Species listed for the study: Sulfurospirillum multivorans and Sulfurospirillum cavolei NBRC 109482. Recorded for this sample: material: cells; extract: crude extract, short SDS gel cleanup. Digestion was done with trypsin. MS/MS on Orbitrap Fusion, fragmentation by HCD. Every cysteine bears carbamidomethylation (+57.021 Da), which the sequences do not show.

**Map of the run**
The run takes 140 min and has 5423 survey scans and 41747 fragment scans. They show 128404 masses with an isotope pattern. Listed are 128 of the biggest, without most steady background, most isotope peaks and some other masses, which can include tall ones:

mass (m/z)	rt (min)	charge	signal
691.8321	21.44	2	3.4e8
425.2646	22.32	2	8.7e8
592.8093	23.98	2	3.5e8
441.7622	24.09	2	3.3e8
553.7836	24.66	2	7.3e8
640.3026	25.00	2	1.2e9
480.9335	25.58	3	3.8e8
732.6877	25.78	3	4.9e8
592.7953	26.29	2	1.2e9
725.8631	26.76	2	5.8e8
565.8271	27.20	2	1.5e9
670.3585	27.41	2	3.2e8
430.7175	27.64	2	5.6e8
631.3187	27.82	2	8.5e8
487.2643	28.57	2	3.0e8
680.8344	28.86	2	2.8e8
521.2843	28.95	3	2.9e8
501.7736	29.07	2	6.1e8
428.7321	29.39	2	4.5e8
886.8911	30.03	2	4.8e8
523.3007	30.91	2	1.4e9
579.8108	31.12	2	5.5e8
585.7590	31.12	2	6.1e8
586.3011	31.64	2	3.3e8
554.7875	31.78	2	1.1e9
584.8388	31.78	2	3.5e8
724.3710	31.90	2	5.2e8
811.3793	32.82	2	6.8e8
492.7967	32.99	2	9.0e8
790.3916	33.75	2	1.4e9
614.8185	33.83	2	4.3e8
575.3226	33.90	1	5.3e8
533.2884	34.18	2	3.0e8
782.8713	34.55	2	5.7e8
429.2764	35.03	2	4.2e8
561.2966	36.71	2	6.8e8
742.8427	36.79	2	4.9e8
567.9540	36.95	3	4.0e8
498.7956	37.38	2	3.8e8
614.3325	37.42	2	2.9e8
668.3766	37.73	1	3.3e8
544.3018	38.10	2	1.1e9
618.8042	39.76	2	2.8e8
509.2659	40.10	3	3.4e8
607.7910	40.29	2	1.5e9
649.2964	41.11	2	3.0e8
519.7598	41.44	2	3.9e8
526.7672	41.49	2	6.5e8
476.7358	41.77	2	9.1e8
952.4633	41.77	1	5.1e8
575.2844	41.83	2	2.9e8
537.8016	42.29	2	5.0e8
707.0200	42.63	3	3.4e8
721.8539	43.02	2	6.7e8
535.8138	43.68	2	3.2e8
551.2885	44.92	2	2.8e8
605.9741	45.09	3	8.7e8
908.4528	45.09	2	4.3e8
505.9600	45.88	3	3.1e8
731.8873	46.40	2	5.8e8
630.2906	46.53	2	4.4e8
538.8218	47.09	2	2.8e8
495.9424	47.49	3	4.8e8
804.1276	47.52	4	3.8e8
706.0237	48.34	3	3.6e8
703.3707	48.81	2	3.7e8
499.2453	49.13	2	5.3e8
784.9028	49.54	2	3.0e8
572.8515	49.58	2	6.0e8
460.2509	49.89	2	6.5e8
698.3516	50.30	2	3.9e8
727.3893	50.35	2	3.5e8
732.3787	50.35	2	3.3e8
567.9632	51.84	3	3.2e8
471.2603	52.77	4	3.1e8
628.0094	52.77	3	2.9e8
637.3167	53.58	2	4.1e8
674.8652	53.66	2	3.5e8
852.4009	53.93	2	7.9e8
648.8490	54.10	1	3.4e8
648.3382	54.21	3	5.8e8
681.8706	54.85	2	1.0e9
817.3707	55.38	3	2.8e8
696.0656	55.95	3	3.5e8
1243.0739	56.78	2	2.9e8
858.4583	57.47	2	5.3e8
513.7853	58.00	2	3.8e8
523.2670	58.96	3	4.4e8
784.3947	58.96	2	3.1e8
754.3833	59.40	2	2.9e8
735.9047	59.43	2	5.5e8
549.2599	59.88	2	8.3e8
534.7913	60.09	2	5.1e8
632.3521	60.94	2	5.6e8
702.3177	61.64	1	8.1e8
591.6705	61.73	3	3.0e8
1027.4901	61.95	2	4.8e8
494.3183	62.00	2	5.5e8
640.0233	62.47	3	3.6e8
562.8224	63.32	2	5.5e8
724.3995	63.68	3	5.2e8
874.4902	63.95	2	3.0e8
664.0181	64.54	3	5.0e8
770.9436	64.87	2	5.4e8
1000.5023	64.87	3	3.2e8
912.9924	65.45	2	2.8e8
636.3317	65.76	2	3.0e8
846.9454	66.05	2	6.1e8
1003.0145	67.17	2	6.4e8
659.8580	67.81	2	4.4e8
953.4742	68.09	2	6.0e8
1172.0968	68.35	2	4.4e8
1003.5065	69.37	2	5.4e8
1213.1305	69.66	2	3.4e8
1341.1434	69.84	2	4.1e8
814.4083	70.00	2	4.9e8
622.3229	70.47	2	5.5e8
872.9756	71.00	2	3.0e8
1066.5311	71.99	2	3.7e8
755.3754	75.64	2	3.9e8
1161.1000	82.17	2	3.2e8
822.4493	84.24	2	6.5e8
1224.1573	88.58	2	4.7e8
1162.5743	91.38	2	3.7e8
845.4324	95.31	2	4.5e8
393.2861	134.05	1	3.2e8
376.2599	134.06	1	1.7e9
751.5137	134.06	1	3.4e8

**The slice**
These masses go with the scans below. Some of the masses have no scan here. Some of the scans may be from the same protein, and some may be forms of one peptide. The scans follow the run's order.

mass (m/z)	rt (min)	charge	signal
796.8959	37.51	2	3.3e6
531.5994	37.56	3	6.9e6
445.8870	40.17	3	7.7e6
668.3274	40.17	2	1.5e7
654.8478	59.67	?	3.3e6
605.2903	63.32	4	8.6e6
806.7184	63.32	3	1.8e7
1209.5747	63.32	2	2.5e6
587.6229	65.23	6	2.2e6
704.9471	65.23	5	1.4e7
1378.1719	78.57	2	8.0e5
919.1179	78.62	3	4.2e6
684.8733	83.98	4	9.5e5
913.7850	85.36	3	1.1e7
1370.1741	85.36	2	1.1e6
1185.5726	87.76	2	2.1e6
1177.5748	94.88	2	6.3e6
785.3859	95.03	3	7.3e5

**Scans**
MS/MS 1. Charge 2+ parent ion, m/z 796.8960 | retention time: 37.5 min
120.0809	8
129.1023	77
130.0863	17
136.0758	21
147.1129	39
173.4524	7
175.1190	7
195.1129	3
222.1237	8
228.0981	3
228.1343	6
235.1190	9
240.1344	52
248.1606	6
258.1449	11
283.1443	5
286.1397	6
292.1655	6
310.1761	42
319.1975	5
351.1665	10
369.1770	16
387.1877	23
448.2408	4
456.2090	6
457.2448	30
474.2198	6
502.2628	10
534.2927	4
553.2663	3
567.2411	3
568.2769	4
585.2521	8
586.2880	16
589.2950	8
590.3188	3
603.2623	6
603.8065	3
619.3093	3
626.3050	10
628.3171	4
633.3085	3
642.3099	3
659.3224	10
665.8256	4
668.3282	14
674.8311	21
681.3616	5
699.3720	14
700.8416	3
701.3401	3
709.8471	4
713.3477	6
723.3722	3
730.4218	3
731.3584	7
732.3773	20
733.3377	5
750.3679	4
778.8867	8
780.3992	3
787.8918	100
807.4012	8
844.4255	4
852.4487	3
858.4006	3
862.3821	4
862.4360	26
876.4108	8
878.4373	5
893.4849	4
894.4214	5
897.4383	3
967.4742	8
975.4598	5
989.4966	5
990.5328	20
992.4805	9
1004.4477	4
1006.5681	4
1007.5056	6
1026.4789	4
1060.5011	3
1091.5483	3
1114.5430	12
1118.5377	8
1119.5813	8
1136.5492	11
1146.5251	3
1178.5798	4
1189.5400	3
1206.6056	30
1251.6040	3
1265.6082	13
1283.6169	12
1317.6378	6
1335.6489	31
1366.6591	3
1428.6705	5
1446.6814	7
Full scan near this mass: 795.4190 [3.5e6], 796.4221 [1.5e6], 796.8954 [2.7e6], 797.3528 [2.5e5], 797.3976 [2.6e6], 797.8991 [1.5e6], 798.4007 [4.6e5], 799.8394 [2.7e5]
Annotation: {"imm(F)": 120.0809, "y1-H2O": 129.1023, "y1-NH3": 130.0863, "imm(Y)": 136.0758, "y1": 147.1129, "b2-H2O": 240.1344, "b2": 258.1449, "y2-H2O": 292.1655, "y2": 310.1761, "b3-H2O": 369.1770, "b3": 387.1877, "b4-H2O": 456.2090, "y3": 457.2448, "b4": 474.2198, "int(EKYL)": 534.2927, "int(YLEF)": 553.2663, "y4-H2O": 568.2769, "b5-H2O": 585.2521, "y4": 586.2880, "b5": 603.2623, "y9^2": 603.8065, "b10-H2O^2": 633.3085, "b10^2": 642.3099, "y10-H2O^2": 659.3224, "y10^2": 668.3282, "y5-H2O": 681.3616, "y5": 699.3720, "b6-H2O": 713.3477, "y11-H2O^2": 723.3722, "b6": 731.3584, "y11^2": 732.3773, "prec-H2O^2": 787.8918, "y6-H2O": 844.4255, "y6": 862.4360, "b7-H2O": 876.4108, "b7": 894.4214, "b8-H2O": 989.4966, "y7": 990.5328, "b8": 1007.5056, "b9-H2O": 1118.5377, "y8": 1119.5813, "b9": 1136.5492, "y9": 1206.6056, "b10-H2O": 1265.6082, "b10": 1283.6169, "y10-H2O": 1317.6378, "y10": 1335.6489, "b11-H2O": 1428.6705, "b11": 1446.6814}
Best match: EKESEKYLEFYK
Posterior probability: 0.99
From: Chaperone protein HtpG (htpG, A0AA86AMI3)
Further peaks fit a co-eluting peptide: GSTPHFDYVAAEATK [z=2] - y2 248.1606, y3 319.1975, y4 448.2408, y6 590.3188, y8 852.4487, y9 967.4742, b9 1004.4477, y10 1114.5430, b11 1146.5251, y11 1251.6040

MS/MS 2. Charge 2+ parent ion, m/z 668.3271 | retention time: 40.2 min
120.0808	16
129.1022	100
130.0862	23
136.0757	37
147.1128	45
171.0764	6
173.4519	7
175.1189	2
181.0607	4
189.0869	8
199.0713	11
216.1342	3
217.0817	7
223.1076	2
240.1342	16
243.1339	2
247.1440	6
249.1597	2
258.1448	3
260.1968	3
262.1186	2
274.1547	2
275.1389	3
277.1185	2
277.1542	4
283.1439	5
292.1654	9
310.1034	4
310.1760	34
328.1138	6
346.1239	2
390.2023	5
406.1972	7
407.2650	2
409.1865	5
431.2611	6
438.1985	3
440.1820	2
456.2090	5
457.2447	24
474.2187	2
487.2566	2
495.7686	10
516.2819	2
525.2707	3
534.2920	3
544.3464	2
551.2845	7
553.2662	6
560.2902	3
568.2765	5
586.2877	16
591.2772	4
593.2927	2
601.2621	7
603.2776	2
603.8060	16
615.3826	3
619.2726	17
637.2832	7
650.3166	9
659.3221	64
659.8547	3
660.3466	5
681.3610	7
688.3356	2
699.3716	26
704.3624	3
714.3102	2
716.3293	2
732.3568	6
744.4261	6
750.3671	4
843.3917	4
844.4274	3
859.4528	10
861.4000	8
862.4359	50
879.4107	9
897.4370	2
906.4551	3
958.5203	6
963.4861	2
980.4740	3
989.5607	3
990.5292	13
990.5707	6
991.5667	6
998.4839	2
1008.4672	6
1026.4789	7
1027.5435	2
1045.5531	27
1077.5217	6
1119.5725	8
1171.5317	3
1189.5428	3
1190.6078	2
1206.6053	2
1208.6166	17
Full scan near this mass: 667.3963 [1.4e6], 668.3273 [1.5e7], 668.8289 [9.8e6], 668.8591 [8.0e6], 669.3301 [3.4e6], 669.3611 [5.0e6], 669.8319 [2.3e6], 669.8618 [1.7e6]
Against scan 1, the neutral mass is about 257.14 Da lighter. Recurring here: scan 1's y3, y4, y5, y6, y7, y8, y9 and y9^2. Moved by the same mass: scan 1's b4 to 217.0817 (b2 here), b5 to 346.1239 (b3 here), b6 to 474.2187 (b4 here), b7 to 637.2832 (b5 here), b8 to 750.3671 (b6 here).
Annotation: {"imm(F)": 120.0808, "y1-H2O": 129.1022, "y1-NH3": 130.0862, "imm(Y)": 136.0757, "y1": 147.1128, "a2": 189.0869, "b2-H2O": 199.0713, "b2": 217.0817, "int(EK-H2O)": 240.1342, "int(LE)": 243.1339, "int(YL-CO)": 249.1597, "int(EK)": 258.1448, "int(EF)": 277.1185, "int(YL)": 277.1542, "y2": 310.1760, "b3-H2O": 328.1138, "b3": 346.1239, "int(LEF)": 390.2023, "int(YLE)": 406.1972, "int(EFY)": 440.1820, "b4-H2O": 456.2090, "y3": 457.2447, "b4": 474.2187, "y7-NH3^2": 487.2566, "y7^2": 495.7686, "int(EKYL)": 534.2920, "y8-H2O^2": 551.2845, "int(YLEF)": 553.2662, "y8^2": 560.2902, "y4-H2O": 568.2765, "y4": 586.2877, "y9^2": 603.8060, "b5-H2O": 619.2726, "b5": 637.2832, "prec-H2O^2": 659.3221, "y5-H2O": 681.3610, "y5": 699.3716, "b6-H2O": 732.3568, "b6": 750.3671, "y6-H2O": 844.4274, "b7-H2O": 861.4000, "y6": 862.4359, "b7": 879.4107, "y7": 990.5292, "a8": 998.4839, "b8-H2O": 1008.4672, "b8": 1026.4789, "y8": 1119.5725, "b9-H2O": 1171.5317, "b9": 1189.5428, "y9": 1206.6053}
Best match: ESEKYLEFYK
Posterior probability: 0.99
From: Chaperone protein HtpG (htpG, A0AA86AMI3)
Further peaks fit a co-eluting peptide: KYSVDEALGNIK [z=2] - y2 260.1968, b2 292.1654, y4 431.2611, y5 544.3464, b5 593.2927, y6 615.3826, y7 744.4261, y8 859.4528, b8 906.4551, y9 958.5203, y10 1045.5531, b10 1077.5217, b11 1190.6078, y11 1208.6166

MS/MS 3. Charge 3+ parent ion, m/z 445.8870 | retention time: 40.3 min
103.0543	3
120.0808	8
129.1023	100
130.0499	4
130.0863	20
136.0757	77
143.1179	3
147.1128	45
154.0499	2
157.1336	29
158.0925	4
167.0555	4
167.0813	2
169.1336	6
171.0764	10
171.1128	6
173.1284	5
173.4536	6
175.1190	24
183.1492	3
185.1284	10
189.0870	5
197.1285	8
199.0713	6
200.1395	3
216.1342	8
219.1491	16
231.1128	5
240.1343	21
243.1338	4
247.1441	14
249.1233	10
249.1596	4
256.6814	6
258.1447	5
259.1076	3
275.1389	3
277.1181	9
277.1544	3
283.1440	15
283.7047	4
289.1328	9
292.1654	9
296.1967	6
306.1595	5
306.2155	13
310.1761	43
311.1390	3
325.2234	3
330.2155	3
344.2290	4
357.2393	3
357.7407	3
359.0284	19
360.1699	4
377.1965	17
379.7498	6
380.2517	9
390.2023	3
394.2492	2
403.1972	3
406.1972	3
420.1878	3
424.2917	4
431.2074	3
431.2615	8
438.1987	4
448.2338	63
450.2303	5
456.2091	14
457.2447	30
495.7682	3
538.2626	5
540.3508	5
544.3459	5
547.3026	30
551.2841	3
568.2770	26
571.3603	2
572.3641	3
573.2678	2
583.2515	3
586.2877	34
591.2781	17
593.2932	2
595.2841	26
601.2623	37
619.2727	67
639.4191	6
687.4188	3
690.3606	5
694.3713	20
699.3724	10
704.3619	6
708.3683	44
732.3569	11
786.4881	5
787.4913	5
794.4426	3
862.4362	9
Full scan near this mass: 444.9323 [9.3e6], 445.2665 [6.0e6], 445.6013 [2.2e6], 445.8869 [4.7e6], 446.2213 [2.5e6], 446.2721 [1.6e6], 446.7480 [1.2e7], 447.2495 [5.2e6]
Same neutral mass as scan 2, at another charge and at about the same time. Shared peaks include that scan's y1, y2, y3, y4, y5, y6 and y7^2.
Annotation: {"imm(F)": 120.0808, "y1-H2O": 129.1023, "y1-NH3": 130.0863, "imm(Y)": 136.0757, "y1": 147.1128, "a2": 189.0870, "b2-H2O": 199.0713, "y2-H2O": 292.1654, "y2": 310.1761, "int(LEF)": 390.2023, "int(YLE)": 406.1972, "b7-H2O^2": 431.2074, "b4-H2O": 456.2091, "y3": 457.2447, "y7^2": 495.7682, "y8-H2O^2": 551.2841, "y4-H2O": 568.2770, "y4": 586.2877, "b5-H2O": 619.2727, "y5": 699.3724, "b6-H2O": 732.3569, "y6": 862.4362}
Best match: ESEKYLEFYK
Posterior probability: 0.99
From: Chaperone protein HtpG (htpG, A0AA86AMI3)
Further peaks fit a co-eluting peptide: SKKPVVFVAAMR [z=3] - y1 175.1190, b2 216.1342, y2 306.1595, b3 344.2290, y3 377.1965, y4 448.2338, b5 540.3508, y5 547.3026, b6 639.4191, y6 694.3713, b7 786.4881

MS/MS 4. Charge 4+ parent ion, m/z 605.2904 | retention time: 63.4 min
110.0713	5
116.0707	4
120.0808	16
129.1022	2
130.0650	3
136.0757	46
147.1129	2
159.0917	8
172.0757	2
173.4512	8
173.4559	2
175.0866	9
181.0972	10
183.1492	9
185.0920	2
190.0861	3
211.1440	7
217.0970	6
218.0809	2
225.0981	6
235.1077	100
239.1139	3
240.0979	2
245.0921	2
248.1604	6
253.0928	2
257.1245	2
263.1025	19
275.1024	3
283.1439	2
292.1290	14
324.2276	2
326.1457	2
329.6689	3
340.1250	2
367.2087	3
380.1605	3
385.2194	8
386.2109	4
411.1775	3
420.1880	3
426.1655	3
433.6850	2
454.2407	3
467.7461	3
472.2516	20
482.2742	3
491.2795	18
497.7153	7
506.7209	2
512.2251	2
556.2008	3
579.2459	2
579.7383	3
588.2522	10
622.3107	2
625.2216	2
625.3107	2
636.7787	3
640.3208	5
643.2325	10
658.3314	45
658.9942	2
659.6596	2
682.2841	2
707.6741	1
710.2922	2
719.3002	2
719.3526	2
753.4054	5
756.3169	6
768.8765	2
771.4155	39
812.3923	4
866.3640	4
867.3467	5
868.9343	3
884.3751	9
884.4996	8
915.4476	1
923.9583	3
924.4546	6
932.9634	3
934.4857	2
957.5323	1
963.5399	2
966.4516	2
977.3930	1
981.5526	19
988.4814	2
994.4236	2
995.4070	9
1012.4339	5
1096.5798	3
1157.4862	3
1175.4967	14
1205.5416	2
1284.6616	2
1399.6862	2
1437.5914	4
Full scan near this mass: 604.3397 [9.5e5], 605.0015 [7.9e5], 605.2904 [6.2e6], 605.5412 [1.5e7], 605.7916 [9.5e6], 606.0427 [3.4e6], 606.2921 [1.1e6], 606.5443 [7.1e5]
Annotation: {"imm(H)": 110.0713, "y2-NH3^2": 116.0707, "imm(F)": 120.0808, "y1-H2O": 129.1022, "imm(Y)": 136.0757, "y1": 147.1129, "imm(W)": 159.0917, "int(PL-CO)": 183.1492, "int(PL)": 211.1440, "int(SH)": 225.0981, "a2": 235.1077, "int(HT)": 239.1139, "b2-H2O": 245.0921, "y2": 248.1604, "int(HD)": 253.0928, "int(QQ)": 257.1245, "b2": 263.1025, "int(YQ)": 292.1290, "int(PLL)": 324.2276, "int(SHT)": 326.1457, "y5^2": 329.6689, "int(SHD)": 340.1250, "y3-H2O": 367.2087, "y3": 385.2194, "y6^2": 386.2109, "int(WSH)": 411.1775, "int(YQQ)": 420.1880, "b3": 426.1655, "y4-H2O": 454.2407, "y4": 472.2516, "y8-H2O^2": 482.2742, "y8^2": 491.2795, "int(WSHT)": 512.2251, "y16^3": 622.3107, "y5-H2O": 640.3208, "y5": 658.3314, "b5": 682.2841, "b12-H2O^2": 710.2922, "b12^2": 719.3002, "y18^3": 719.3526, "y6-H2O": 753.4054, "y13^2": 768.8765, "y6": 771.4155, "y14^2": 812.3923, "y15^2": 868.9343, "y7": 884.4996, "y16-H2O^2": 923.9583, "y16-NH3^2": 924.4546, "y16^2": 932.9634, "y8-H2O": 963.5399, "y8": 981.5526, "y17-NH3^2": 988.4814, "y9": 1096.5798, "y11": 1284.6616, "y12": 1399.6862, "b12": 1437.5914}
Best match: DFYQQISHDSTDPLLWSHTK
Posterior probability: 0.99
From: Chaperone protein HtpG (htpG, A0AA86AMI3)

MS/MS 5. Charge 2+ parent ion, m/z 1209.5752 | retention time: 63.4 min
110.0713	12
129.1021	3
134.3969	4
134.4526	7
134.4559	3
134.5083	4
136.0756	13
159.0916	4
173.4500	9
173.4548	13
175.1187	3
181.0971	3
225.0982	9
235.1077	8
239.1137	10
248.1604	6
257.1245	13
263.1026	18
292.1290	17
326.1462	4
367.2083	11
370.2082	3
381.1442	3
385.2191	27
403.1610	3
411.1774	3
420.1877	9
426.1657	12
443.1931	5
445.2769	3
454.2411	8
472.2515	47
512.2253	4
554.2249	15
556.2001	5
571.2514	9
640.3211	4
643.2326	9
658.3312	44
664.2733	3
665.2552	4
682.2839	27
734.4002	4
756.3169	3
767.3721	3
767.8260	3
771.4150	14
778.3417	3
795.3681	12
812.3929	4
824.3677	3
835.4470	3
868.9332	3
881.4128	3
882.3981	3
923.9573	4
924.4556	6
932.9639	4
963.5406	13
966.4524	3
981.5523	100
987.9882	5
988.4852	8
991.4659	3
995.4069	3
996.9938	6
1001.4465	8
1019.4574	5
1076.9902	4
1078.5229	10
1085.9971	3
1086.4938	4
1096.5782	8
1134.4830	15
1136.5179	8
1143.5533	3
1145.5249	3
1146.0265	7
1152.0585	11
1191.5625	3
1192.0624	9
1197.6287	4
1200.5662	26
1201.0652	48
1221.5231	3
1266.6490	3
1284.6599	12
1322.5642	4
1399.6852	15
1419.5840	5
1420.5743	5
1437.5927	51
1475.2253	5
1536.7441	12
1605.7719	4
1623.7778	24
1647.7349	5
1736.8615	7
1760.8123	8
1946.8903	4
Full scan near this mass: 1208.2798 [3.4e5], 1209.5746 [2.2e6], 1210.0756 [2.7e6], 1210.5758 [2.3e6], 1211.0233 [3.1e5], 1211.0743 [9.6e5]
Same neutral mass as scan 4, at another charge and at about the same time. Shared peaks include scan 4's y6, y8, y9, y11, y12, y14^2, y15^2 and y16^2.
Annotation: {"imm(H)": 110.0713, "y1-H2O": 129.1021, "imm(Y)": 136.0756, "imm(W)": 159.0916, "int(SH)": 225.0982, "a2": 235.1077, "int(HT)": 239.1137, "y2": 248.1604, "int(QQ)": 257.1245, "b2": 263.1026, "int(YQ)": 292.1290, "int(SHT)": 326.1462, "y3-H2O": 367.2083, "int(QQI)": 370.2082, "y3": 385.2191, "int(WSH)": 411.1774, "int(YQQ)": 420.1877, "b3": 426.1657, "y4-H2O": 454.2411, "y4": 472.2515, "int(WSHT)": 512.2253, "b4": 554.2249, "y5-H2O": 640.3211, "y5": 658.3312, "b5-H2O": 664.2733, "b5-NH3": 665.2552, "b5": 682.2839, "int(PLLWSH)": 734.4002, "a6": 767.3721, "b13^2": 767.8260, "y6": 771.4150, "b6-NH3": 778.3417, "b6": 795.3681, "y14^2": 812.3929, "b14^2": 824.3677, "y15^2": 868.9332, "b7": 882.3981, "y16-H2O^2": 923.9573, "y16-NH3^2": 924.4556, "y16^2": 932.9639, "y8-H2O": 963.5406, "y8": 981.5523, "y17-H2O^2": 987.9882, "y17-NH3^2": 988.4852, "a8": 991.4659, "y17^2": 996.9938, "b8-H2O": 1001.4465, "b8": 1019.4574, "b18-H2O^2": 1076.9902, "y18^2": 1078.5229, "b18^2": 1085.9971, "b18^2 isotope": 1086.4938, "y9": 1096.5782, "b9": 1134.4830, "b19^2": 1136.5179, "y19-NH3^2": 1143.5533, "y19^2": 1152.0585, "y10": 1197.6287, "prec-H2O^2": 1200.5662, "prec-NH3^2": 1201.0652, "b10": 1221.5231, "y11-H2O": 1266.6490, "y11": 1284.6599, "b11": 1322.5642, "y12": 1399.6852, "b12-H2O": 1419.5840, "b12-NH3": 1420.5743, "b12": 1437.5927, "y13": 1536.7441, "y14-H2O": 1605.7719, "y14": 1623.7778, "b14": 1647.7349, "y15": 1736.8615, "b15": 1760.8123, "b16": 1946.8903}
Best match: DFYQQISHDSTDPLLWSHTK
Posterior probability: 0.99
From: Chaperone protein HtpG (htpG, A0AA86AMI3)

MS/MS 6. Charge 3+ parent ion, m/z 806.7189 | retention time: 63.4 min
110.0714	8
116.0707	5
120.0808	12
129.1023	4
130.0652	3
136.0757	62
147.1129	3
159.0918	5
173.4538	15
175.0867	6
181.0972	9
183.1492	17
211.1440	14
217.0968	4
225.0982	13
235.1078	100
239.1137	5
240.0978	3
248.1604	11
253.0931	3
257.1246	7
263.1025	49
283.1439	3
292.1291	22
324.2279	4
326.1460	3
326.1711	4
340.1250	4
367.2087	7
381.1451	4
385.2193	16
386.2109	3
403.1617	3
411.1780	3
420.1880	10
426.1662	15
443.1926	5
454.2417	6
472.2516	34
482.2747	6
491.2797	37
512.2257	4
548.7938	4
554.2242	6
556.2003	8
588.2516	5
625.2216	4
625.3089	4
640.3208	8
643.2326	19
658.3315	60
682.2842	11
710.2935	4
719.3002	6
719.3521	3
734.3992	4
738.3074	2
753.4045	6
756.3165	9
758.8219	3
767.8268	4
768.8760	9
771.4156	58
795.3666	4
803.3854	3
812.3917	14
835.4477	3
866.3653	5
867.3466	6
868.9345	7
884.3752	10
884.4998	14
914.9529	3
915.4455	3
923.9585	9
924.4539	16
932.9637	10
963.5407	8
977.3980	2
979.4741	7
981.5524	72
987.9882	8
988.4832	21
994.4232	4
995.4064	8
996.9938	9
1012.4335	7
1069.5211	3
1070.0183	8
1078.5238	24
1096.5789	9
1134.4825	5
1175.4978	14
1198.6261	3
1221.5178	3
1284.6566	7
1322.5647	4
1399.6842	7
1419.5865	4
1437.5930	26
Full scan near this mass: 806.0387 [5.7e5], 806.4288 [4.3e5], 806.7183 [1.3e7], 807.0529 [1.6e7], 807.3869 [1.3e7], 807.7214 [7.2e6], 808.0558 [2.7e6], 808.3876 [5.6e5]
Same neutral mass as scan 5, at another charge and at about the same time. Recurring here: that scan's y9, y11, y12, y14^2, y15^2, y16^2, y17^2 and y18^2.
Annotation: {"imm(H)": 110.0714, "y2-NH3^2": 116.0707, "imm(F)": 120.0808, "y1-H2O": 129.1023, "imm(Y)": 136.0757, "y1": 147.1129, "imm(W)": 159.0918, "int(PL-CO)": 183.1492, "int(PL)": 211.1440, "int(SH)": 225.0982, "a2": 235.1078, "int(HT)": 239.1137, "y2": 248.1604, "int(HD)": 253.0931, "int(QQ)": 257.1246, "b2": 263.1025, "int(YQ)": 292.1291, "int(PLL)": 324.2279, "int(SHT)": 326.1460, "int(DPL)": 326.1711, "int(SHD)": 340.1250, "y3-H2O": 367.2087, "y3": 385.2193, "y6^2": 386.2109, "int(WSH)": 411.1780, "int(YQQ)": 420.1880, "b3": 426.1662, "y4-H2O": 454.2417, "y4": 472.2516, "y8-H2O^2": 482.2747, "y8^2": 491.2797, "int(WSHT)": 512.2257, "y9^2": 548.7938, "b4": 554.2242, "y5-H2O": 640.3208, "y5": 658.3315, "b5": 682.2842, "b12-H2O^2": 710.2935, "b12^2": 719.3002, "y18^3": 719.3521, "int(PLLWSH)": 734.3992, "y6-H2O": 753.4045, "b13-H2O^2": 758.8219, "b13^2": 767.8268, "y13^2": 768.8760, "y6": 771.4156, "b6": 795.3666, "y14-H2O^2": 803.3854, "y14^2": 812.3917, "y15^2": 868.9345, "y7": 884.4998, "y16-H2O^2": 923.9585, "y16-NH3^2": 924.4539, "y16^2": 932.9637, "y8-H2O": 963.5407, "y8": 981.5524, "y17-H2O^2": 987.9882, "y17-NH3^2": 988.4832, "y17^2": 996.9938, "y18-H2O^2": 1069.5211, "y18-NH3^2": 1070.0183, "y18^2": 1078.5238, "y9": 1096.5789, "b9": 1134.4825, "b10": 1221.5178, "y11": 1284.6566, "b11": 1322.5647, "y12": 1399.6842, "b12-H2O": 1419.5865, "b12": 1437.5930}
Best match: DFYQQISHDSTDPLLWSHTK
Posterior probability: 0.99
From: Chaperone protein HtpG (htpG, A0AA86AMI3)

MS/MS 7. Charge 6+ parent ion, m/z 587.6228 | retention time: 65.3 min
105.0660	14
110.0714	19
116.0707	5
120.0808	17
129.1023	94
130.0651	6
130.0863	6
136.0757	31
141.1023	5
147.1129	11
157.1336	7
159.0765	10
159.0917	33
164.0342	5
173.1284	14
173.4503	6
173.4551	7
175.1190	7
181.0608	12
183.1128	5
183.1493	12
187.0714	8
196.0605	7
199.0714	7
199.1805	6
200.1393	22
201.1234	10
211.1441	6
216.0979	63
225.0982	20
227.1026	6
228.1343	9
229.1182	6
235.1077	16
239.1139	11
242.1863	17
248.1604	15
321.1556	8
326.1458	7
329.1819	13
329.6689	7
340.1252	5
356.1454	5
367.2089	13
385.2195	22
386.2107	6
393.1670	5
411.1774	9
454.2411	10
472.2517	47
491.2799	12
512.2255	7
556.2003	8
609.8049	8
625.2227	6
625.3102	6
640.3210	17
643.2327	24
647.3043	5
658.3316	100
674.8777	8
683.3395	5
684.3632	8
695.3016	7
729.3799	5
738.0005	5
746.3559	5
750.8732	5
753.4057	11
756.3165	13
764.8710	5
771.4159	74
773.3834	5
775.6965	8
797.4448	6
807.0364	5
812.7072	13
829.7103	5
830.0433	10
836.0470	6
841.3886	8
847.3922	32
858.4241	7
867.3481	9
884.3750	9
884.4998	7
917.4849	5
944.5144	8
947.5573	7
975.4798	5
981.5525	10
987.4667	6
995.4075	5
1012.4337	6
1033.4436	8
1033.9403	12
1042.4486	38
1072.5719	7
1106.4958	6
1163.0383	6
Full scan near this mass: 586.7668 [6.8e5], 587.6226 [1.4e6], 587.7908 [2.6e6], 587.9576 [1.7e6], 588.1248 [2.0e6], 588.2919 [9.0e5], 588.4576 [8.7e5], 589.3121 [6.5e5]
Relative to scan 5, the neutral mass is about 1102.56 Da heavier. Recurring here: that scan's y2, y3, y4, y5, y6 and y8.
Annotation: {"imm(H)": 110.0714, "y2-NH3^2": 116.0707, "imm(F)": 120.0808, "y1-H2O": 129.1023, "y1-NH3": 130.0863, "imm(Y)": 136.0757, "y1": 147.1129, "imm(W)": 159.0917, "int(IS-CO)": 173.1284, "int(IS-H2O)": 183.1128, "int(PL-CO)": 183.1493, "b2-NH3": 199.0714, "int(IS)": 201.1234, "int(PL)": 211.1441, "b2": 216.0979, "int(SH)": 225.0982, "int(PE)": 227.1026, "int(HT)": 239.1139, "int(IK)": 242.1863, "y2": 248.1604, "y5-NH3^2": 321.1556, "int(SHT)": 326.1458, "b3": 329.1819, "y5^2": 329.6689, "int(SHD)": 340.1252, "int(PEE)": 356.1454, "y3-H2O": 367.2089, "y3": 385.2195, "y6^2": 386.2107, "int(WSH-H2O)": 393.1670, "int(WSH)": 411.1774, "y4-H2O": 454.2411, "y4": 472.2517, "y8^2": 491.2799, "int(WSHT)": 512.2255, "b10^2": 609.8049, "y5-H2O": 640.3210, "int(PEEYK)": 647.3043, "y5": 658.3316, "b11^2": 683.3395, "b18^3": 746.3559, "y6-H2O": 753.4057, "b12^2": 764.8710, "y6": 771.4159, "b21^3": 847.3922, "y7": 884.4998, "b8": 975.4798, "y8": 981.5525}
Best match: SQIKPEEYKDFYQQISHDSTDPLLWSHTK
Posterior probability: 0.99
From: Chaperone protein HtpG (htpG, A0AA86AMI3)

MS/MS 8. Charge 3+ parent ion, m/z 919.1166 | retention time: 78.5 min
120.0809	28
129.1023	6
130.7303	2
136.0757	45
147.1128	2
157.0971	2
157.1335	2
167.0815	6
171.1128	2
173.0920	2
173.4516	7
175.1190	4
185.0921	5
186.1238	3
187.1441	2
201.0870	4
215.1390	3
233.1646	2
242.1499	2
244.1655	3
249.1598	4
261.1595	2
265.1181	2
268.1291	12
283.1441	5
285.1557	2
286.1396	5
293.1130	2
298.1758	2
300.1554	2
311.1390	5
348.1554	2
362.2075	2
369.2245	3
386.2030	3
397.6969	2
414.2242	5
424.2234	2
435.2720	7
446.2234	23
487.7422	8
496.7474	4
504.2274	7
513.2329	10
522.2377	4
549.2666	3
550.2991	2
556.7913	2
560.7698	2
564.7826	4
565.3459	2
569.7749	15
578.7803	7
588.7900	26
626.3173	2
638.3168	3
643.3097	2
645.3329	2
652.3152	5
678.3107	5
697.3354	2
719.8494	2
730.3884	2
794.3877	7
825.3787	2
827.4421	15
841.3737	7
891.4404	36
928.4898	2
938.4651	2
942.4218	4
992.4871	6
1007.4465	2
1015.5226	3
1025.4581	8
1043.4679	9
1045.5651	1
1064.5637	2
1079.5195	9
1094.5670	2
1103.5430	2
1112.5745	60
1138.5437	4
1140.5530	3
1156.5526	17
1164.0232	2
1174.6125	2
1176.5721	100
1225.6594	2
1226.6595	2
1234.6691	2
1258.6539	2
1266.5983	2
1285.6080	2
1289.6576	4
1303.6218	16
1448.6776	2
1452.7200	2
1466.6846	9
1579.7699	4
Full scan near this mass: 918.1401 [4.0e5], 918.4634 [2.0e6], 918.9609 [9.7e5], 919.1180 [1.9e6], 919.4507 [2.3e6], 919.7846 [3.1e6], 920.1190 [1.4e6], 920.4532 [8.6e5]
Annotation: {"imm(F)": 120.0809, "imm(Y)": 136.0757, "a2": 173.0920, "y1": 175.1190, "b4-NH3^2": 185.0921, "int(GK)": 186.1238, "int(TL-CO)": 187.1441, "b2": 201.0870, "int(TL)": 215.1390, "int(LF-CO)": 233.1646, "int(LF)": 261.1595, "int(YT)": 265.1181, "int(PST-H2O)": 268.1291, "int(FY-CO)": 283.1441, "int(PST)": 286.1396, "int(YE)": 293.1130, "int(IPS)": 298.1758, "int(FY)": 311.1390, "int(TLF)": 362.2075, "b4": 386.2030, "y6^2": 397.6969, "y7-CH4SO^2": 414.2242, "int(LFY)": 424.2234, "y3": 435.2720, "y7^2": 446.2234, "y8-H2O^2": 487.7422, "y8^2": 496.7474, "b9-H2O^2": 513.2329, "b9^2": 522.2377, "b5": 549.2666, "y4": 550.2991, "y10-CH4SO^2": 556.7913, "b10-H2O^2": 569.7749, "b10^2": 578.7803, "y10^2": 588.7900, "b11-H2O^2": 643.3097, "y11^2": 645.3329, "b11^2": 652.3152, "b6": 678.3107, "y5": 697.3354, "y6-CH4SO": 730.3884, "y6": 794.3877, "y7-CH4SO": 827.4421, "b7": 841.3737, "y7": 891.4404, "y8-CH4SO": 928.4898, "b8": 942.4218, "y8": 992.4871, "y9-CH4SO": 1015.5226, "b9-H2O": 1025.4581, "b9": 1043.4679, "y9": 1079.5195, "y10-CH4SO": 1112.5745, "b10-H2O": 1138.5437, "b10": 1156.5526, "y10": 1176.5721, "y11-CH4SO": 1225.6594, "y11-CH4SO isotope": 1226.6595, "b11-H2O": 1285.6080, "y11": 1289.6576, "b11": 1303.6218, "b12-H2O": 1448.6776, "y12": 1452.7200, "b12": 1466.6846, "b13": 1579.7699}
Best match: AEGKYEYTTLFYIPSTPPM(ox)DLFR
Posterior probability: 0.99
From: Chaperone protein HtpG (htpG, A0AA86AMI3)

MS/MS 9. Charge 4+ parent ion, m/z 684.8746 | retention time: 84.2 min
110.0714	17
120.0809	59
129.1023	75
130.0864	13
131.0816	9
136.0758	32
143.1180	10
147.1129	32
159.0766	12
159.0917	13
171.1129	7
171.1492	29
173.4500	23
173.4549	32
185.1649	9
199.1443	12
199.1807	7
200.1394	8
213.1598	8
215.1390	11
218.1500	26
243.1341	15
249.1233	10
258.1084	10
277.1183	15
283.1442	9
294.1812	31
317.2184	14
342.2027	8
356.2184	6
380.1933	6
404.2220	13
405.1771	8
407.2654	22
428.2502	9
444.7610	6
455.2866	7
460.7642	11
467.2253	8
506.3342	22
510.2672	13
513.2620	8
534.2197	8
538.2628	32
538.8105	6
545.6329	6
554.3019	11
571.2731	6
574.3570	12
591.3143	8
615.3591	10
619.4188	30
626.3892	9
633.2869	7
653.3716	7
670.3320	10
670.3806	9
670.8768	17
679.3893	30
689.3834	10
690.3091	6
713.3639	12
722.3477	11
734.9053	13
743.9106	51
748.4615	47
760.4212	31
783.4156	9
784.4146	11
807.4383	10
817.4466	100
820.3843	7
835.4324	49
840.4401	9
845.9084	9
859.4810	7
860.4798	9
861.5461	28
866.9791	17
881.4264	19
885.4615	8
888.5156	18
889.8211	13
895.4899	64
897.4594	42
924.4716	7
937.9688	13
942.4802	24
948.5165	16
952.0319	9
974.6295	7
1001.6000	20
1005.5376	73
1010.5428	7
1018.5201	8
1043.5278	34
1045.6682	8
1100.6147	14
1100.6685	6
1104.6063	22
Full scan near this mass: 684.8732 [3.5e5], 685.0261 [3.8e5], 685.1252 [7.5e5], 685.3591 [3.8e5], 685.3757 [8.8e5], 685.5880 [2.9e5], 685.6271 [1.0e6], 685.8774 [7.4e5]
Annotation: {"imm(F)": 120.0809, "y1-H2O": 129.1023, "y1-NH3": 130.0864, "imm(Y)": 136.0758, "y1": 147.1129, "imm(W)": 159.0917, "a2": 171.1492, "b2": 199.1443, "y2": 294.1812, "int(ELV)": 342.2027, "int(LLE)": 356.2184, "y3": 407.2654, "int(KEGL)": 428.2502, "int(LELV)": 455.2866, "y4": 506.3342, "y5": 619.4188, "b6": 626.3892, "y6": 748.4615, "b14^2": 845.9084, "y14^2": 859.4810, "y7": 861.5461, "b15^2": 881.4264, "b16^2": 937.9688, "y8": 974.6295, "b9": 1018.5201, "y9": 1045.6682}
Best match: VVKEGLYNDWDNKEALLELVLFK selected as M+1
Posterior probability: 0.99
From: Chaperone protein HtpG (htpG, A0AA86AMI3)

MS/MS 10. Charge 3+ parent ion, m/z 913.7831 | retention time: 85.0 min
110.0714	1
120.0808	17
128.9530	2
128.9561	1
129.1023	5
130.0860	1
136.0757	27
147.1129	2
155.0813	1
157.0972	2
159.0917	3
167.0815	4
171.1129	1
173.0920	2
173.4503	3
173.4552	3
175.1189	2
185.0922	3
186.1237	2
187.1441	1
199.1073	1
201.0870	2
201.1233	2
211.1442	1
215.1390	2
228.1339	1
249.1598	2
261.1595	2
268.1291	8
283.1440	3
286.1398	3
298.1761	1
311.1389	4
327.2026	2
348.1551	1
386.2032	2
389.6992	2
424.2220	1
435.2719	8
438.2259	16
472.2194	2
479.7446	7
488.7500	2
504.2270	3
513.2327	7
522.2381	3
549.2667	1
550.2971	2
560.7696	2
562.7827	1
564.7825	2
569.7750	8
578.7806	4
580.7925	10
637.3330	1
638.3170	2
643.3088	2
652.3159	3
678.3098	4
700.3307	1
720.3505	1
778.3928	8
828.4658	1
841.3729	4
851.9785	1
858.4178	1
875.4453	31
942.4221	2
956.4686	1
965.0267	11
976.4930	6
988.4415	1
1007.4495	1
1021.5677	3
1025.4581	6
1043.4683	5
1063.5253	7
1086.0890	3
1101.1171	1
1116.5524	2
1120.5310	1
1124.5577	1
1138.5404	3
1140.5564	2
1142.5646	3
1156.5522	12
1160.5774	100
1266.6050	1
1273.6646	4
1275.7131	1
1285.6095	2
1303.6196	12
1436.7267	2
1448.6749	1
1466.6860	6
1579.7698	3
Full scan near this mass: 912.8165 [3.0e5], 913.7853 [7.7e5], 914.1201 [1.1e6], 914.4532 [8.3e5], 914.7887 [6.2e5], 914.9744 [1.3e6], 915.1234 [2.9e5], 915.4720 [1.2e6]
Relative to scan 8, the neutral mass is about 16.00 Da lighter. The peaks in common include scan 8's b10^2, b11, b11^2, b12, b13, y1, y3 and y4. Moved by the same mass, divided by the ion's charge: that scan's y6 to 778.3928, y6^2 to 389.6992, y7 to 875.4453, y7^2 to 438.2259, y8 to 976.4930.
Annotation: {"imm(F)": 120.0808, "imm(Y)": 136.0757, "int(TP-CO)": 171.1129, "a2": 173.0920, "y1": 175.1189, "b4-NH3^2": 185.0922, "int(GK)": 186.1237, "int(TL-CO)": 187.1441, "int(TP)": 199.1073, "b2": 201.0870, "int(IP)": 211.1442, "int(TL)": 215.1390, "int(LF)": 261.1595, "int(PST-H2O)": 268.1291, "int(FY-CO)": 283.1440, "int(PST)": 286.1398, "int(IPS)": 298.1761, "int(FY)": 311.1389, "b4": 386.2032, "y6^2": 389.6992, "int(LFY)": 424.2220, "y3": 435.2719, "y7^2": 438.2259, "y8-H2O^2": 479.7446, "y8^2": 488.7500, "b9-H2O^2": 513.2327, "b9^2": 522.2381, "b5": 549.2667, "y4": 550.2971, "b10-H2O^2": 569.7750, "b10^2": 578.7806, "y10^2": 580.7925, "y11^2": 637.3330, "b11-H2O^2": 643.3088, "b11^2": 652.3159, "b6": 678.3098, "y6": 778.3928, "b7": 841.3729, "y7-NH3": 858.4178, "y7": 875.4453, "b8": 942.4221, "y8": 976.4930, "b9-H2O": 1025.4581, "b9": 1043.4683, "y9": 1063.5253, "b10-H2O": 1138.5404, "y10-H2O": 1142.5646, "b10": 1156.5522, "y10": 1160.5774, "y11": 1273.6646, "b11-H2O": 1285.6095, "b11": 1303.6196, "y12": 1436.7267, "b12-H2O": 1448.6749, "b12": 1466.6860, "b13": 1579.7698}
Best match: AEGKYEYTTLFYIPSTPPMDLFR
Posterior probability: 0.99
From: Chaperone protein HtpG (htpG, A0AA86AMI3)

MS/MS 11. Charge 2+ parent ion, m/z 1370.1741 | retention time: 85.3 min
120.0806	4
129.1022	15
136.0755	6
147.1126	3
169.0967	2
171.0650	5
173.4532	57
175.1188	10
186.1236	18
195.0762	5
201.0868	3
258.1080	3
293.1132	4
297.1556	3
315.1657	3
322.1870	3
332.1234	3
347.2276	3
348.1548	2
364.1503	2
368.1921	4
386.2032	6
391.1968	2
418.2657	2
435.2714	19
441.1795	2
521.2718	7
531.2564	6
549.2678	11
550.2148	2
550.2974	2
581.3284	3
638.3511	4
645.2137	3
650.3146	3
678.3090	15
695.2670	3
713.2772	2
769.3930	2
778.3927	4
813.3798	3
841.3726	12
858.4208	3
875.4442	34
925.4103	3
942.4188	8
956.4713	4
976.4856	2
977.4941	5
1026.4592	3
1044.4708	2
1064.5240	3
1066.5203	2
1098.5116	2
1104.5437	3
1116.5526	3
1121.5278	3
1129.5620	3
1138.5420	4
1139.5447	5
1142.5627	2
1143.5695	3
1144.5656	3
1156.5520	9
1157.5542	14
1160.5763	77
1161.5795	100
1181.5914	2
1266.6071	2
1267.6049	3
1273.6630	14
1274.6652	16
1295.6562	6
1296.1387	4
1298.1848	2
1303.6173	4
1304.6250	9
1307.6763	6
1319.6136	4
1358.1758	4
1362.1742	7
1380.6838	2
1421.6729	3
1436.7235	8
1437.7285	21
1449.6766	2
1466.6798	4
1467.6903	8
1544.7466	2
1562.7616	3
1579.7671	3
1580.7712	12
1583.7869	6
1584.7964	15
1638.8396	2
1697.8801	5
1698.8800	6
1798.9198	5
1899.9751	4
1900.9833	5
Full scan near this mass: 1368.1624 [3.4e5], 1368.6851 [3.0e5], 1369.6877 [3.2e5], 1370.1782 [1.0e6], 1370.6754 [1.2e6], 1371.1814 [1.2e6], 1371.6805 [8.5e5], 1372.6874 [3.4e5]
Same neutral mass as scan 10, at another charge and at about the same time. Shared peaks include that scan's y3, y4, y6, y7, y8, y10, y11 and y12.
Annotation: {"imm(F)": 120.0806, "imm(Y)": 136.0755, "y1": 175.1188, "b2": 201.0868, "b3": 258.1080, "int(EGK-H2O)": 297.1556, "int(EGK)": 315.1657, "y2": 322.1870, "b4-H2O": 368.1921, "b4": 386.2032, "y3": 435.2714, "int(PPMD)": 441.1795, "a5": 521.2718, "b5-H2O": 531.2564, "b5": 549.2678, "y4": 550.2974, "a6": 650.3146, "b6": 678.3090, "y6": 778.3927, "a7": 813.3798, "b7": 841.3726, "y7-NH3": 858.4208, "y7": 875.4442, "b8": 942.4188, "y8": 976.4856, "b10-H2O": 1138.5420, "b10-H2O isotope": 1139.5447, "y10-H2O": 1142.5627, "y10-H2O isotope": 1143.5695, "y10-H2O 2nd isotope": 1144.5656, "b10": 1156.5520, "y10": 1160.5763, "y10 isotope": 1161.5795, "y11": 1273.6630, "y11 isotope": 1274.6652, "b11": 1303.6173, "y12": 1436.7235, "b12": 1466.6798, "b13": 1579.7671, "y13": 1583.7869}
Best match: AEGKYEYTTLFYIPSTPPMDLFR
Posterior probability: 0.99
From: Chaperone protein HtpG (htpG, A0AA86AMI3)

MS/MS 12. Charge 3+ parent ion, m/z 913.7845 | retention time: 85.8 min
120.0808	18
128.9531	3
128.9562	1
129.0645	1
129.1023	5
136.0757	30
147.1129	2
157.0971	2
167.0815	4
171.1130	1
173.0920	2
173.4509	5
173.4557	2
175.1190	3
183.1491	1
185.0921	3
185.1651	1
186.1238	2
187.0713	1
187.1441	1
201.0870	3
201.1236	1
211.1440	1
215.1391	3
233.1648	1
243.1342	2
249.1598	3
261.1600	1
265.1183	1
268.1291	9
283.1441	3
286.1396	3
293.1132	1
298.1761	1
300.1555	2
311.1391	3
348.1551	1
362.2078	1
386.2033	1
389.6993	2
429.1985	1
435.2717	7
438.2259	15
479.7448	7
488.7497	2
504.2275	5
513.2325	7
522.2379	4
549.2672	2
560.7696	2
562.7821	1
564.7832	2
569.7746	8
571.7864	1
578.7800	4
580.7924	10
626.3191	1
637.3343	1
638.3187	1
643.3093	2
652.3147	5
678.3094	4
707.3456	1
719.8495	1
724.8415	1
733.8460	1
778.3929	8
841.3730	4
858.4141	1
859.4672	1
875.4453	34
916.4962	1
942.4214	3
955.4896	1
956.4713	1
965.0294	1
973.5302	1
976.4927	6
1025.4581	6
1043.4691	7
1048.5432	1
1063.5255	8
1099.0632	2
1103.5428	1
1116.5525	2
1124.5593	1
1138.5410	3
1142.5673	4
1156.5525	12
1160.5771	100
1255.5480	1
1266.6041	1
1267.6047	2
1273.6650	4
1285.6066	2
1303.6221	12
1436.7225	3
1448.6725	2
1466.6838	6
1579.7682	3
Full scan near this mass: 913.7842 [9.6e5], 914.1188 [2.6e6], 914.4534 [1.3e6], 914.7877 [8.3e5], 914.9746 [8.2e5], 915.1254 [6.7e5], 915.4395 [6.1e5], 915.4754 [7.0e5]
Same neutral mass as scan 11, at another charge and at about the same time. Recurring here: that scan's y1, y3, y6, y7, y8, y10, y11 and y12.
Annotation: {"imm(F)": 120.0808, "imm(Y)": 136.0757, "a2": 173.0920, "y1": 175.1190, "int(IP-CO)": 183.1491, "b4-NH3^2": 185.0921, "int(GK)": 186.1238, "int(EG)": 187.0713, "int(TL-CO)": 187.1441, "b2": 201.0870, "int(IP)": 211.1440, "int(TL)": 215.1391, "int(LF-CO)": 233.1648, "int(LF)": 261.1600, "int(YT)": 265.1183, "int(PST-H2O)": 268.1291, "int(FY-CO)": 283.1441, "int(PST)": 286.1396, "int(YE)": 293.1132, "int(IPS)": 298.1761, "int(FY)": 311.1391, "int(TLF)": 362.2078, "b4": 386.2033, "y6^2": 389.6993, "y3": 435.2717, "y7^2": 438.2259, "y8-H2O^2": 479.7448, "y8^2": 488.7497, "b9-H2O^2": 513.2325, "b9^2": 522.2379, "b5": 549.2672, "b10-H2O^2": 569.7746, "y10-H2O^2": 571.7864, "b10^2": 578.7800, "y10^2": 580.7924, "y11^2": 637.3343, "b11-H2O^2": 643.3093, "b11^2": 652.3147, "b6": 678.3094, "b12-H2O^2": 724.8415, "b12^2": 733.8460, "y6": 778.3929, "b7": 841.3730, "y7-NH3": 858.4141, "y7": 875.4453, "b8": 942.4214, "y8": 976.4927, "b9-H2O": 1025.4581, "b9": 1043.4691, "y9": 1063.5255, "b10-H2O": 1138.5410, "y10-H2O": 1142.5673, "b10": 1156.5525, "y10": 1160.5771, "y11": 1273.6650, "b11-H2O": 1285.6066, "b11": 1303.6221, "y12": 1436.7225, "b12-H2O": 1448.6725, "b12": 1466.6838, "b13": 1579.7682}
Best match: AEGKYEYTTLFYIPSTPPMDLFR
Posterior probability: 0.99
From: Chaperone protein HtpG (htpG, A0AA86AMI3)

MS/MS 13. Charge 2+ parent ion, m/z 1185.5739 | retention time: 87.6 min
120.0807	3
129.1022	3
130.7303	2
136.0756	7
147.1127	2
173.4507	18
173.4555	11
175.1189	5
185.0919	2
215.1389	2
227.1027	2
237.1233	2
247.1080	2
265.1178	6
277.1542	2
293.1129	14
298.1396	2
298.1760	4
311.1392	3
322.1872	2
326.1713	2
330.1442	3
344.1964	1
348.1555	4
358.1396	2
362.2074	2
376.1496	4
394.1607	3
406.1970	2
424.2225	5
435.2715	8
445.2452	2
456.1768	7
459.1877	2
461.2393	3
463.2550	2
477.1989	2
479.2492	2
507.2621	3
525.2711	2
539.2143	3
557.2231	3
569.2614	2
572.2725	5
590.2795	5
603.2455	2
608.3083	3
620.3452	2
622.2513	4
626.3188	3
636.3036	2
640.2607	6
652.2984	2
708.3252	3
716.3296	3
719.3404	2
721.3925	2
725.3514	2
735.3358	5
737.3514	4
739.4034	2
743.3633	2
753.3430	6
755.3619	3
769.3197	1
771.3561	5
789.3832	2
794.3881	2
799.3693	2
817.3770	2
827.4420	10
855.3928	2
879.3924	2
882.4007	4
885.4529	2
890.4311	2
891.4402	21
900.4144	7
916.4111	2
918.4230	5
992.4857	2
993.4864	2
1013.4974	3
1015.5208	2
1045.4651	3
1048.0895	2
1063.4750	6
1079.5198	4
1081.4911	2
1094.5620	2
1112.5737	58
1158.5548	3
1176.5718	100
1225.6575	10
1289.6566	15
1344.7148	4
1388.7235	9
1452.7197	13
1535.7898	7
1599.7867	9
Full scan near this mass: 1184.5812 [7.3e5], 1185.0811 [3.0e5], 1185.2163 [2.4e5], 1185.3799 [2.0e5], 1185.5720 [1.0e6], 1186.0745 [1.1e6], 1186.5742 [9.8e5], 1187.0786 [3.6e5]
Compared with scan 8, the neutral mass is about 385.19 Da lighter. Shared peaks include that scan's y3, y6, y7, y8, y9, y10, y11 and y12. Shifted by that mass: that scan's b6 to 293.1129 (b2 here), b7 to 456.1768 (b3 here), b8 to 557.2231 (b4 here), b10 to 771.3561 (b6 here), b11 to 918.4230 (b7 here).
Annotation: {"imm(F)": 120.0807, "imm(Y)": 136.0756, "y1": 175.1189, "int(PS)": 185.0919, "int(TL)": 215.1389, "a2": 265.1178, "int(YI)": 277.1542, "b2": 293.1129, "int(IPS)": 298.1760, "int(FY)": 311.1392, "y2": 322.1872, "int(TLF-H2O)": 344.1964, "int(TLF)": 362.2074, "int(EYT-H2O)": 376.1496, "int(EYT)": 394.1607, "int(LFY)": 424.2225, "y3": 435.2715, "b3": 456.1768, "int(YIPS)": 461.2393, "int(TTLF)": 463.2550, "int(YTTL)": 479.2492, "int(TLFY)": 525.2711, "b4-H2O": 539.2143, "b4": 557.2231, "b5-H2O": 640.2607, "a6": 743.3633, "b6-H2O": 753.3430, "b6": 771.3561, "y6": 794.3881, "y7-CH4SO": 827.4420, "a7": 890.4311, "y7": 891.4402, "b7-H2O": 900.4144, "b7": 918.4230, "y8": 992.4857, "y8 isotope": 993.4864, "y9-CH4SO": 1015.5208, "b8-H2O": 1063.4750, "y9": 1079.5198, "b8": 1081.4911, "y10-CH4SO": 1112.5737, "y10-H2O": 1158.5548, "y10": 1176.5718, "y11-CH4SO": 1225.6575, "y11": 1289.6566, "y12-CH4SO": 1388.7235, "y12": 1452.7197, "y13-CH4SO": 1535.7898, "y13": 1599.7867}
Best match: YEYTTLFYIPSTPPM(ox)DLFR
Posterior probability: 0.99
From: Chaperone protein HtpG (htpG, A0AA86AMI3)

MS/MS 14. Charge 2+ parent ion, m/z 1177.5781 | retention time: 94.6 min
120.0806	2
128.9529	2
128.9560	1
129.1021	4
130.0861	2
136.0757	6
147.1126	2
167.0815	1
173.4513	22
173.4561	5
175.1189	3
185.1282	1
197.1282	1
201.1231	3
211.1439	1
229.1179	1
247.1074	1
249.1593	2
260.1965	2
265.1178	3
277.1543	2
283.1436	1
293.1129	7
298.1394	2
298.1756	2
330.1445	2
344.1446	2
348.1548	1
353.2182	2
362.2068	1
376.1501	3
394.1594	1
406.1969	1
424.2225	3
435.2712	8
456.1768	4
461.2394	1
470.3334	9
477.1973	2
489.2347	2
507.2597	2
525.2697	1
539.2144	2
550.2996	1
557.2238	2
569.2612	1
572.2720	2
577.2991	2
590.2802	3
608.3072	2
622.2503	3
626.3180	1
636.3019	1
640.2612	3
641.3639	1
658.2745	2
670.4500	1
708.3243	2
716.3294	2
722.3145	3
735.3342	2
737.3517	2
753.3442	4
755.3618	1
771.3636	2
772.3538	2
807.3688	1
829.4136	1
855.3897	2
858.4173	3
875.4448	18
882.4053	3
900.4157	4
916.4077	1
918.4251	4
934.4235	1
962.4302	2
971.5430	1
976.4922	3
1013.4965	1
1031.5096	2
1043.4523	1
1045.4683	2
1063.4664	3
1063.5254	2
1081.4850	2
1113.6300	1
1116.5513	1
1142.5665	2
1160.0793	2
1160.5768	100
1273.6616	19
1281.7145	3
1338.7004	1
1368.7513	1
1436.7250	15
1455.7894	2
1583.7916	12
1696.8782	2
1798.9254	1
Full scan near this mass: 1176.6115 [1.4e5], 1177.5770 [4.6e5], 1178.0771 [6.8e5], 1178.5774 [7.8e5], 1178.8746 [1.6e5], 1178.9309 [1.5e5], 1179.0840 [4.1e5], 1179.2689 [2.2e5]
Relative to scan 13, the neutral mass is about 15.99 Da lighter. The peaks in common include scan 13's b2, b3, b4, b6, b7, b8, y1 and y3. Moved by the same mass: that scan's y7 to 875.4448, y8 to 976.4922, y9 to 1063.5254, y10 to 1160.5768, y11 to 1273.6616.
Annotation: {"imm(F)": 120.0806, "imm(Y)": 136.0757, "y1": 175.1189, "int(DL-CO)": 201.1231, "int(IP)": 211.1439, "int(DL)": 229.1179, "int(YI-CO)": 249.1593, "a2": 265.1178, "int(YI)": 277.1543, "b2": 293.1129, "int(IPS)": 298.1756, "int(TLF)": 362.2068, "int(EYT-H2O)": 376.1501, "int(EYT)": 394.1594, "int(LFY)": 424.2225, "y3": 435.2712, "b3": 456.1768, "int(YIPS)": 461.2394, "int(TLFY)": 525.2697, "b4-H2O": 539.2144, "y4": 550.2996, "b4": 557.2238, "b5-H2O": 640.2612, "b5": 658.2745, "b6-H2O": 753.3442, "b6": 771.3636, "y7-NH3": 858.4173, "y7": 875.4448, "b7-H2O": 900.4157, "b7": 918.4251, "y8": 976.4922, "y9": 1063.5254, "b8": 1081.4850, "y10-H2O": 1142.5665, "y10": 1160.5768, "y11": 1273.6616, "y12": 1436.7250, "y13": 1583.7916, "y14": 1696.8782}
Best match: YEYTTLFYIPSTPPMDLFR
Posterior probability: 0.99
From: Chaperone protein HtpG (htpG, A0AA86AMI3)

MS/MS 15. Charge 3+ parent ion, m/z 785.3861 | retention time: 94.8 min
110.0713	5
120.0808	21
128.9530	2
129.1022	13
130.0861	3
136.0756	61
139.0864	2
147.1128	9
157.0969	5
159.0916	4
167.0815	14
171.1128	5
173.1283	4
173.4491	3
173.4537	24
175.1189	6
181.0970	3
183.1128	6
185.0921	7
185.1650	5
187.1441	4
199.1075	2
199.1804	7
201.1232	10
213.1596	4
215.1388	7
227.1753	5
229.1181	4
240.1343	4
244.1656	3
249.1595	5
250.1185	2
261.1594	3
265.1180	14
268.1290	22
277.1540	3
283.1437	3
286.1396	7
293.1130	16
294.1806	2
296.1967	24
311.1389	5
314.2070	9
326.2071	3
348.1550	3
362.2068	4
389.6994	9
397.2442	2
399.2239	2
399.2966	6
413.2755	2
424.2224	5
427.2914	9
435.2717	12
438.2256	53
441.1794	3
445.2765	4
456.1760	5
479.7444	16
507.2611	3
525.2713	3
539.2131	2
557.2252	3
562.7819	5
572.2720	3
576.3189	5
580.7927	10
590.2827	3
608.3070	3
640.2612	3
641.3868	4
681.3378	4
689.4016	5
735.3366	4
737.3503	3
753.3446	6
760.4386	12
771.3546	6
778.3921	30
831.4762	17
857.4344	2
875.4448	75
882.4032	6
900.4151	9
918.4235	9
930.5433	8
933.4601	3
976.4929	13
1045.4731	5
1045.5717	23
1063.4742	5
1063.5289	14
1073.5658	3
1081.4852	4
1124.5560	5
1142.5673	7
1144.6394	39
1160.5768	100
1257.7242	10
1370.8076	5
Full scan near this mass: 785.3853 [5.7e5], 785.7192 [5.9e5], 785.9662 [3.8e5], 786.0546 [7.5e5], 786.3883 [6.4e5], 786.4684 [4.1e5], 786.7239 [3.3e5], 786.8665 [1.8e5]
Same neutral mass as scan 14, at another charge and at about the same time. Shared peaks include scan 14's b7, b8, y1, y3, y7, y8, y9 and y10.
Annotation: {"imm(F)": 120.0808, "imm(Y)": 136.0756, "int(PS-CO)": 157.0969, "int(PS-H2O)": 167.0815, "int(TP-CO)": 171.1128, "y1": 175.1189, "int(TP-H2O)": 181.0970, "int(PS)": 185.0921, "int(TL-CO)": 187.1441, "int(TP)": 199.1075, "int(DL-CO)": 201.1232, "int(TL)": 215.1388, "int(DL)": 229.1181, "int(YI-CO)": 249.1595, "int(LF)": 261.1594, "a2": 265.1180, "int(PST-H2O)": 268.1290, "int(YI)": 277.1540, "int(FY-CO)": 283.1437, "int(PST)": 286.1396, "b2": 293.1130, "int(FY)": 311.1389, "int(TLF)": 362.2068, "y6^2": 389.6994, "int(IPST)": 399.2239, "int(LFY)": 424.2224, "y3": 435.2717, "y7^2": 438.2256, "int(PPMD)": 441.1794, "b3": 456.1760, "y8-H2O^2": 479.7444, "int(TLFY)": 525.2713, "b4-H2O": 539.2131, "b4": 557.2252, "y10^2": 580.7927, "b5-H2O": 640.2612, "y5": 681.3378, "b6-H2O": 753.3446, "b6": 771.3546, "y6": 778.3921, "y7-H2O": 857.4344, "y7": 875.4448, "b7-H2O": 900.4151, "b7": 918.4235, "y8": 976.4929, "b8-H2O": 1063.4742, "y9": 1063.5289, "b8": 1081.4852, "y10-H2O": 1142.5673, "y10": 1160.5768}
Best match: YEYTTLFYIPSTPPMDLFR
Posterior probability: 0.99
From: Chaperone protein HtpG (htpG, A0AA86AMI3)

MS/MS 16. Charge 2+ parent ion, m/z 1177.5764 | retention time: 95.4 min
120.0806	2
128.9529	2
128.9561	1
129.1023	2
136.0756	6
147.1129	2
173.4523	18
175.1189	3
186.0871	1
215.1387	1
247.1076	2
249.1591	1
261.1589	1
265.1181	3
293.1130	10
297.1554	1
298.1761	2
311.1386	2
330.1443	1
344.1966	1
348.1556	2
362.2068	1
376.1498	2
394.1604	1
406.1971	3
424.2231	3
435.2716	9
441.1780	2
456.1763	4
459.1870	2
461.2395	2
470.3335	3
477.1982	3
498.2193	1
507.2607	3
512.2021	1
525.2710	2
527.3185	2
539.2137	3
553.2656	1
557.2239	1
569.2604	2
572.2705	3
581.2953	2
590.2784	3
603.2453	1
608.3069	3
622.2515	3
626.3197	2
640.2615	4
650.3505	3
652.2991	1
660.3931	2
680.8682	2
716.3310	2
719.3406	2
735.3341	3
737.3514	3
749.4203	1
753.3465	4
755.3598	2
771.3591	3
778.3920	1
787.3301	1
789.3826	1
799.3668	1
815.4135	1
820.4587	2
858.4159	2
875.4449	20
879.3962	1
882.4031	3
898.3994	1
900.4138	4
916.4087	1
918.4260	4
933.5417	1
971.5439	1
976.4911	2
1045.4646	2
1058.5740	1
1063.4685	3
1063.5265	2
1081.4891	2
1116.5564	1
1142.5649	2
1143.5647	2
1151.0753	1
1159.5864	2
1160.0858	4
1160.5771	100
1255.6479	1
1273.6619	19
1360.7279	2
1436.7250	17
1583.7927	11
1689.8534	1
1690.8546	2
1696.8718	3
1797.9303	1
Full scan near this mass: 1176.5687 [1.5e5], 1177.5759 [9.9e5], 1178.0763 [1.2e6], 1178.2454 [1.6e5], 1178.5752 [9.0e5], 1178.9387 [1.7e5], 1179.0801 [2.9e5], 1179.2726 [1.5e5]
The same neutral mass as scan 15, in a different charge state. The peaks in common include that scan's b8, y1, y3, y6, y7, y8, y9 and y10.
Annotation: {"imm(F)": 120.0806, "imm(Y)": 136.0756, "y1": 175.1189, "int(TL)": 215.1387, "int(LF)": 261.1589, "a2": 265.1181, "b2": 293.1130, "int(IPS)": 298.1761, "int(FY)": 311.1386, "int(TLF-H2O)": 344.1966, "int(TLF)": 362.2068, "int(EYT-H2O)": 376.1498, "int(EYT)": 394.1604, "int(LFY)": 424.2231, "y3": 435.2716, "int(PPMD)": 441.1780, "b3": 456.1763, "int(YIPS)": 461.2395, "int(TLFY)": 525.2710, "b4-H2O": 539.2137, "b4": 557.2239, "b5-H2O": 640.2615, "b6-H2O": 753.3465, "b6": 771.3591, "y6": 778.3920, "y7-NH3": 858.4159, "y7": 875.4449, "b7-H2O": 900.4138, "b7": 918.4260, "y8": 976.4911, "b8-H2O": 1063.4685, "y9": 1063.5265, "b8": 1081.4891, "y10-H2O": 1142.5649, "y10-H2O isotope": 1143.5647, "y10": 1160.5771, "y11-H2O": 1255.6479, "y11": 1273.6619, "y12": 1436.7250, "y13": 1583.7927, "y14": 1696.8718, "y15": 1797.9303}
Best match: YEYTTLFYIPSTPPMDLFR
Posterior probability: 0.99
From: Chaperone protein HtpG (htpG, A0AA86AMI3)

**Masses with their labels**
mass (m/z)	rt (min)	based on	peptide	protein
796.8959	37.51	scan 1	EKESEKYLEFYK	htpG
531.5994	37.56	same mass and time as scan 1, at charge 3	EKESEKYLEFYK	htpG
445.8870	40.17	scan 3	ESEKYLEFYK	htpG
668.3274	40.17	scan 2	ESEKYLEFYK	htpG
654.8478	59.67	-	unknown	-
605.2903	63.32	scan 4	DFYQQISHDSTDPLLWSHTK	htpG
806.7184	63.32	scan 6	DFYQQISHDSTDPLLWSHTK	htpG
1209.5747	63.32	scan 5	DFYQQISHDSTDPLLWSHTK	htpG
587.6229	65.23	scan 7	SQIKPEEYKDFYQQISHDSTDPLLWSHTK	htpG
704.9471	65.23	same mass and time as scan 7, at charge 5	SQIKPEEYKDFYQQISHDSTDPLLWSHTK	htpG
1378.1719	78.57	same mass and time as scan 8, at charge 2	AEGKYEYTTLFYIPSTPPM(ox)DLFR	htpG
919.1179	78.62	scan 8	AEGKYEYTTLFYIPSTPPM(ox)DLFR	htpG
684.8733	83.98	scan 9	VVKEGLYNDWDNKEALLELVLFK selected as M+1	htpG
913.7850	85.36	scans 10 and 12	AEGKYEYTTLFYIPSTPPMDLFR	htpG
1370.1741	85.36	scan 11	AEGKYEYTTLFYIPSTPPMDLFR	htpG
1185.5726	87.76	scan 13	YEYTTLFYIPSTPPM(ox)DLFR	htpG
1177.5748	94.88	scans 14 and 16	YEYTTLFYIPSTPPMDLFR	htpG
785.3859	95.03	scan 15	YEYTTLFYIPSTPPMDLFR	htpG

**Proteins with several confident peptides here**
- Scans 1, 2, 3, 4, 5, 6, 7, 8, 9, 10, 11, 12, 13, 14, 15 and 16: 7 peptides of Chaperone protein HtpG (htpG, A0AA86AMI3). These scans cover residues 240-291, 366-377 and 382-404 of its 623 residues.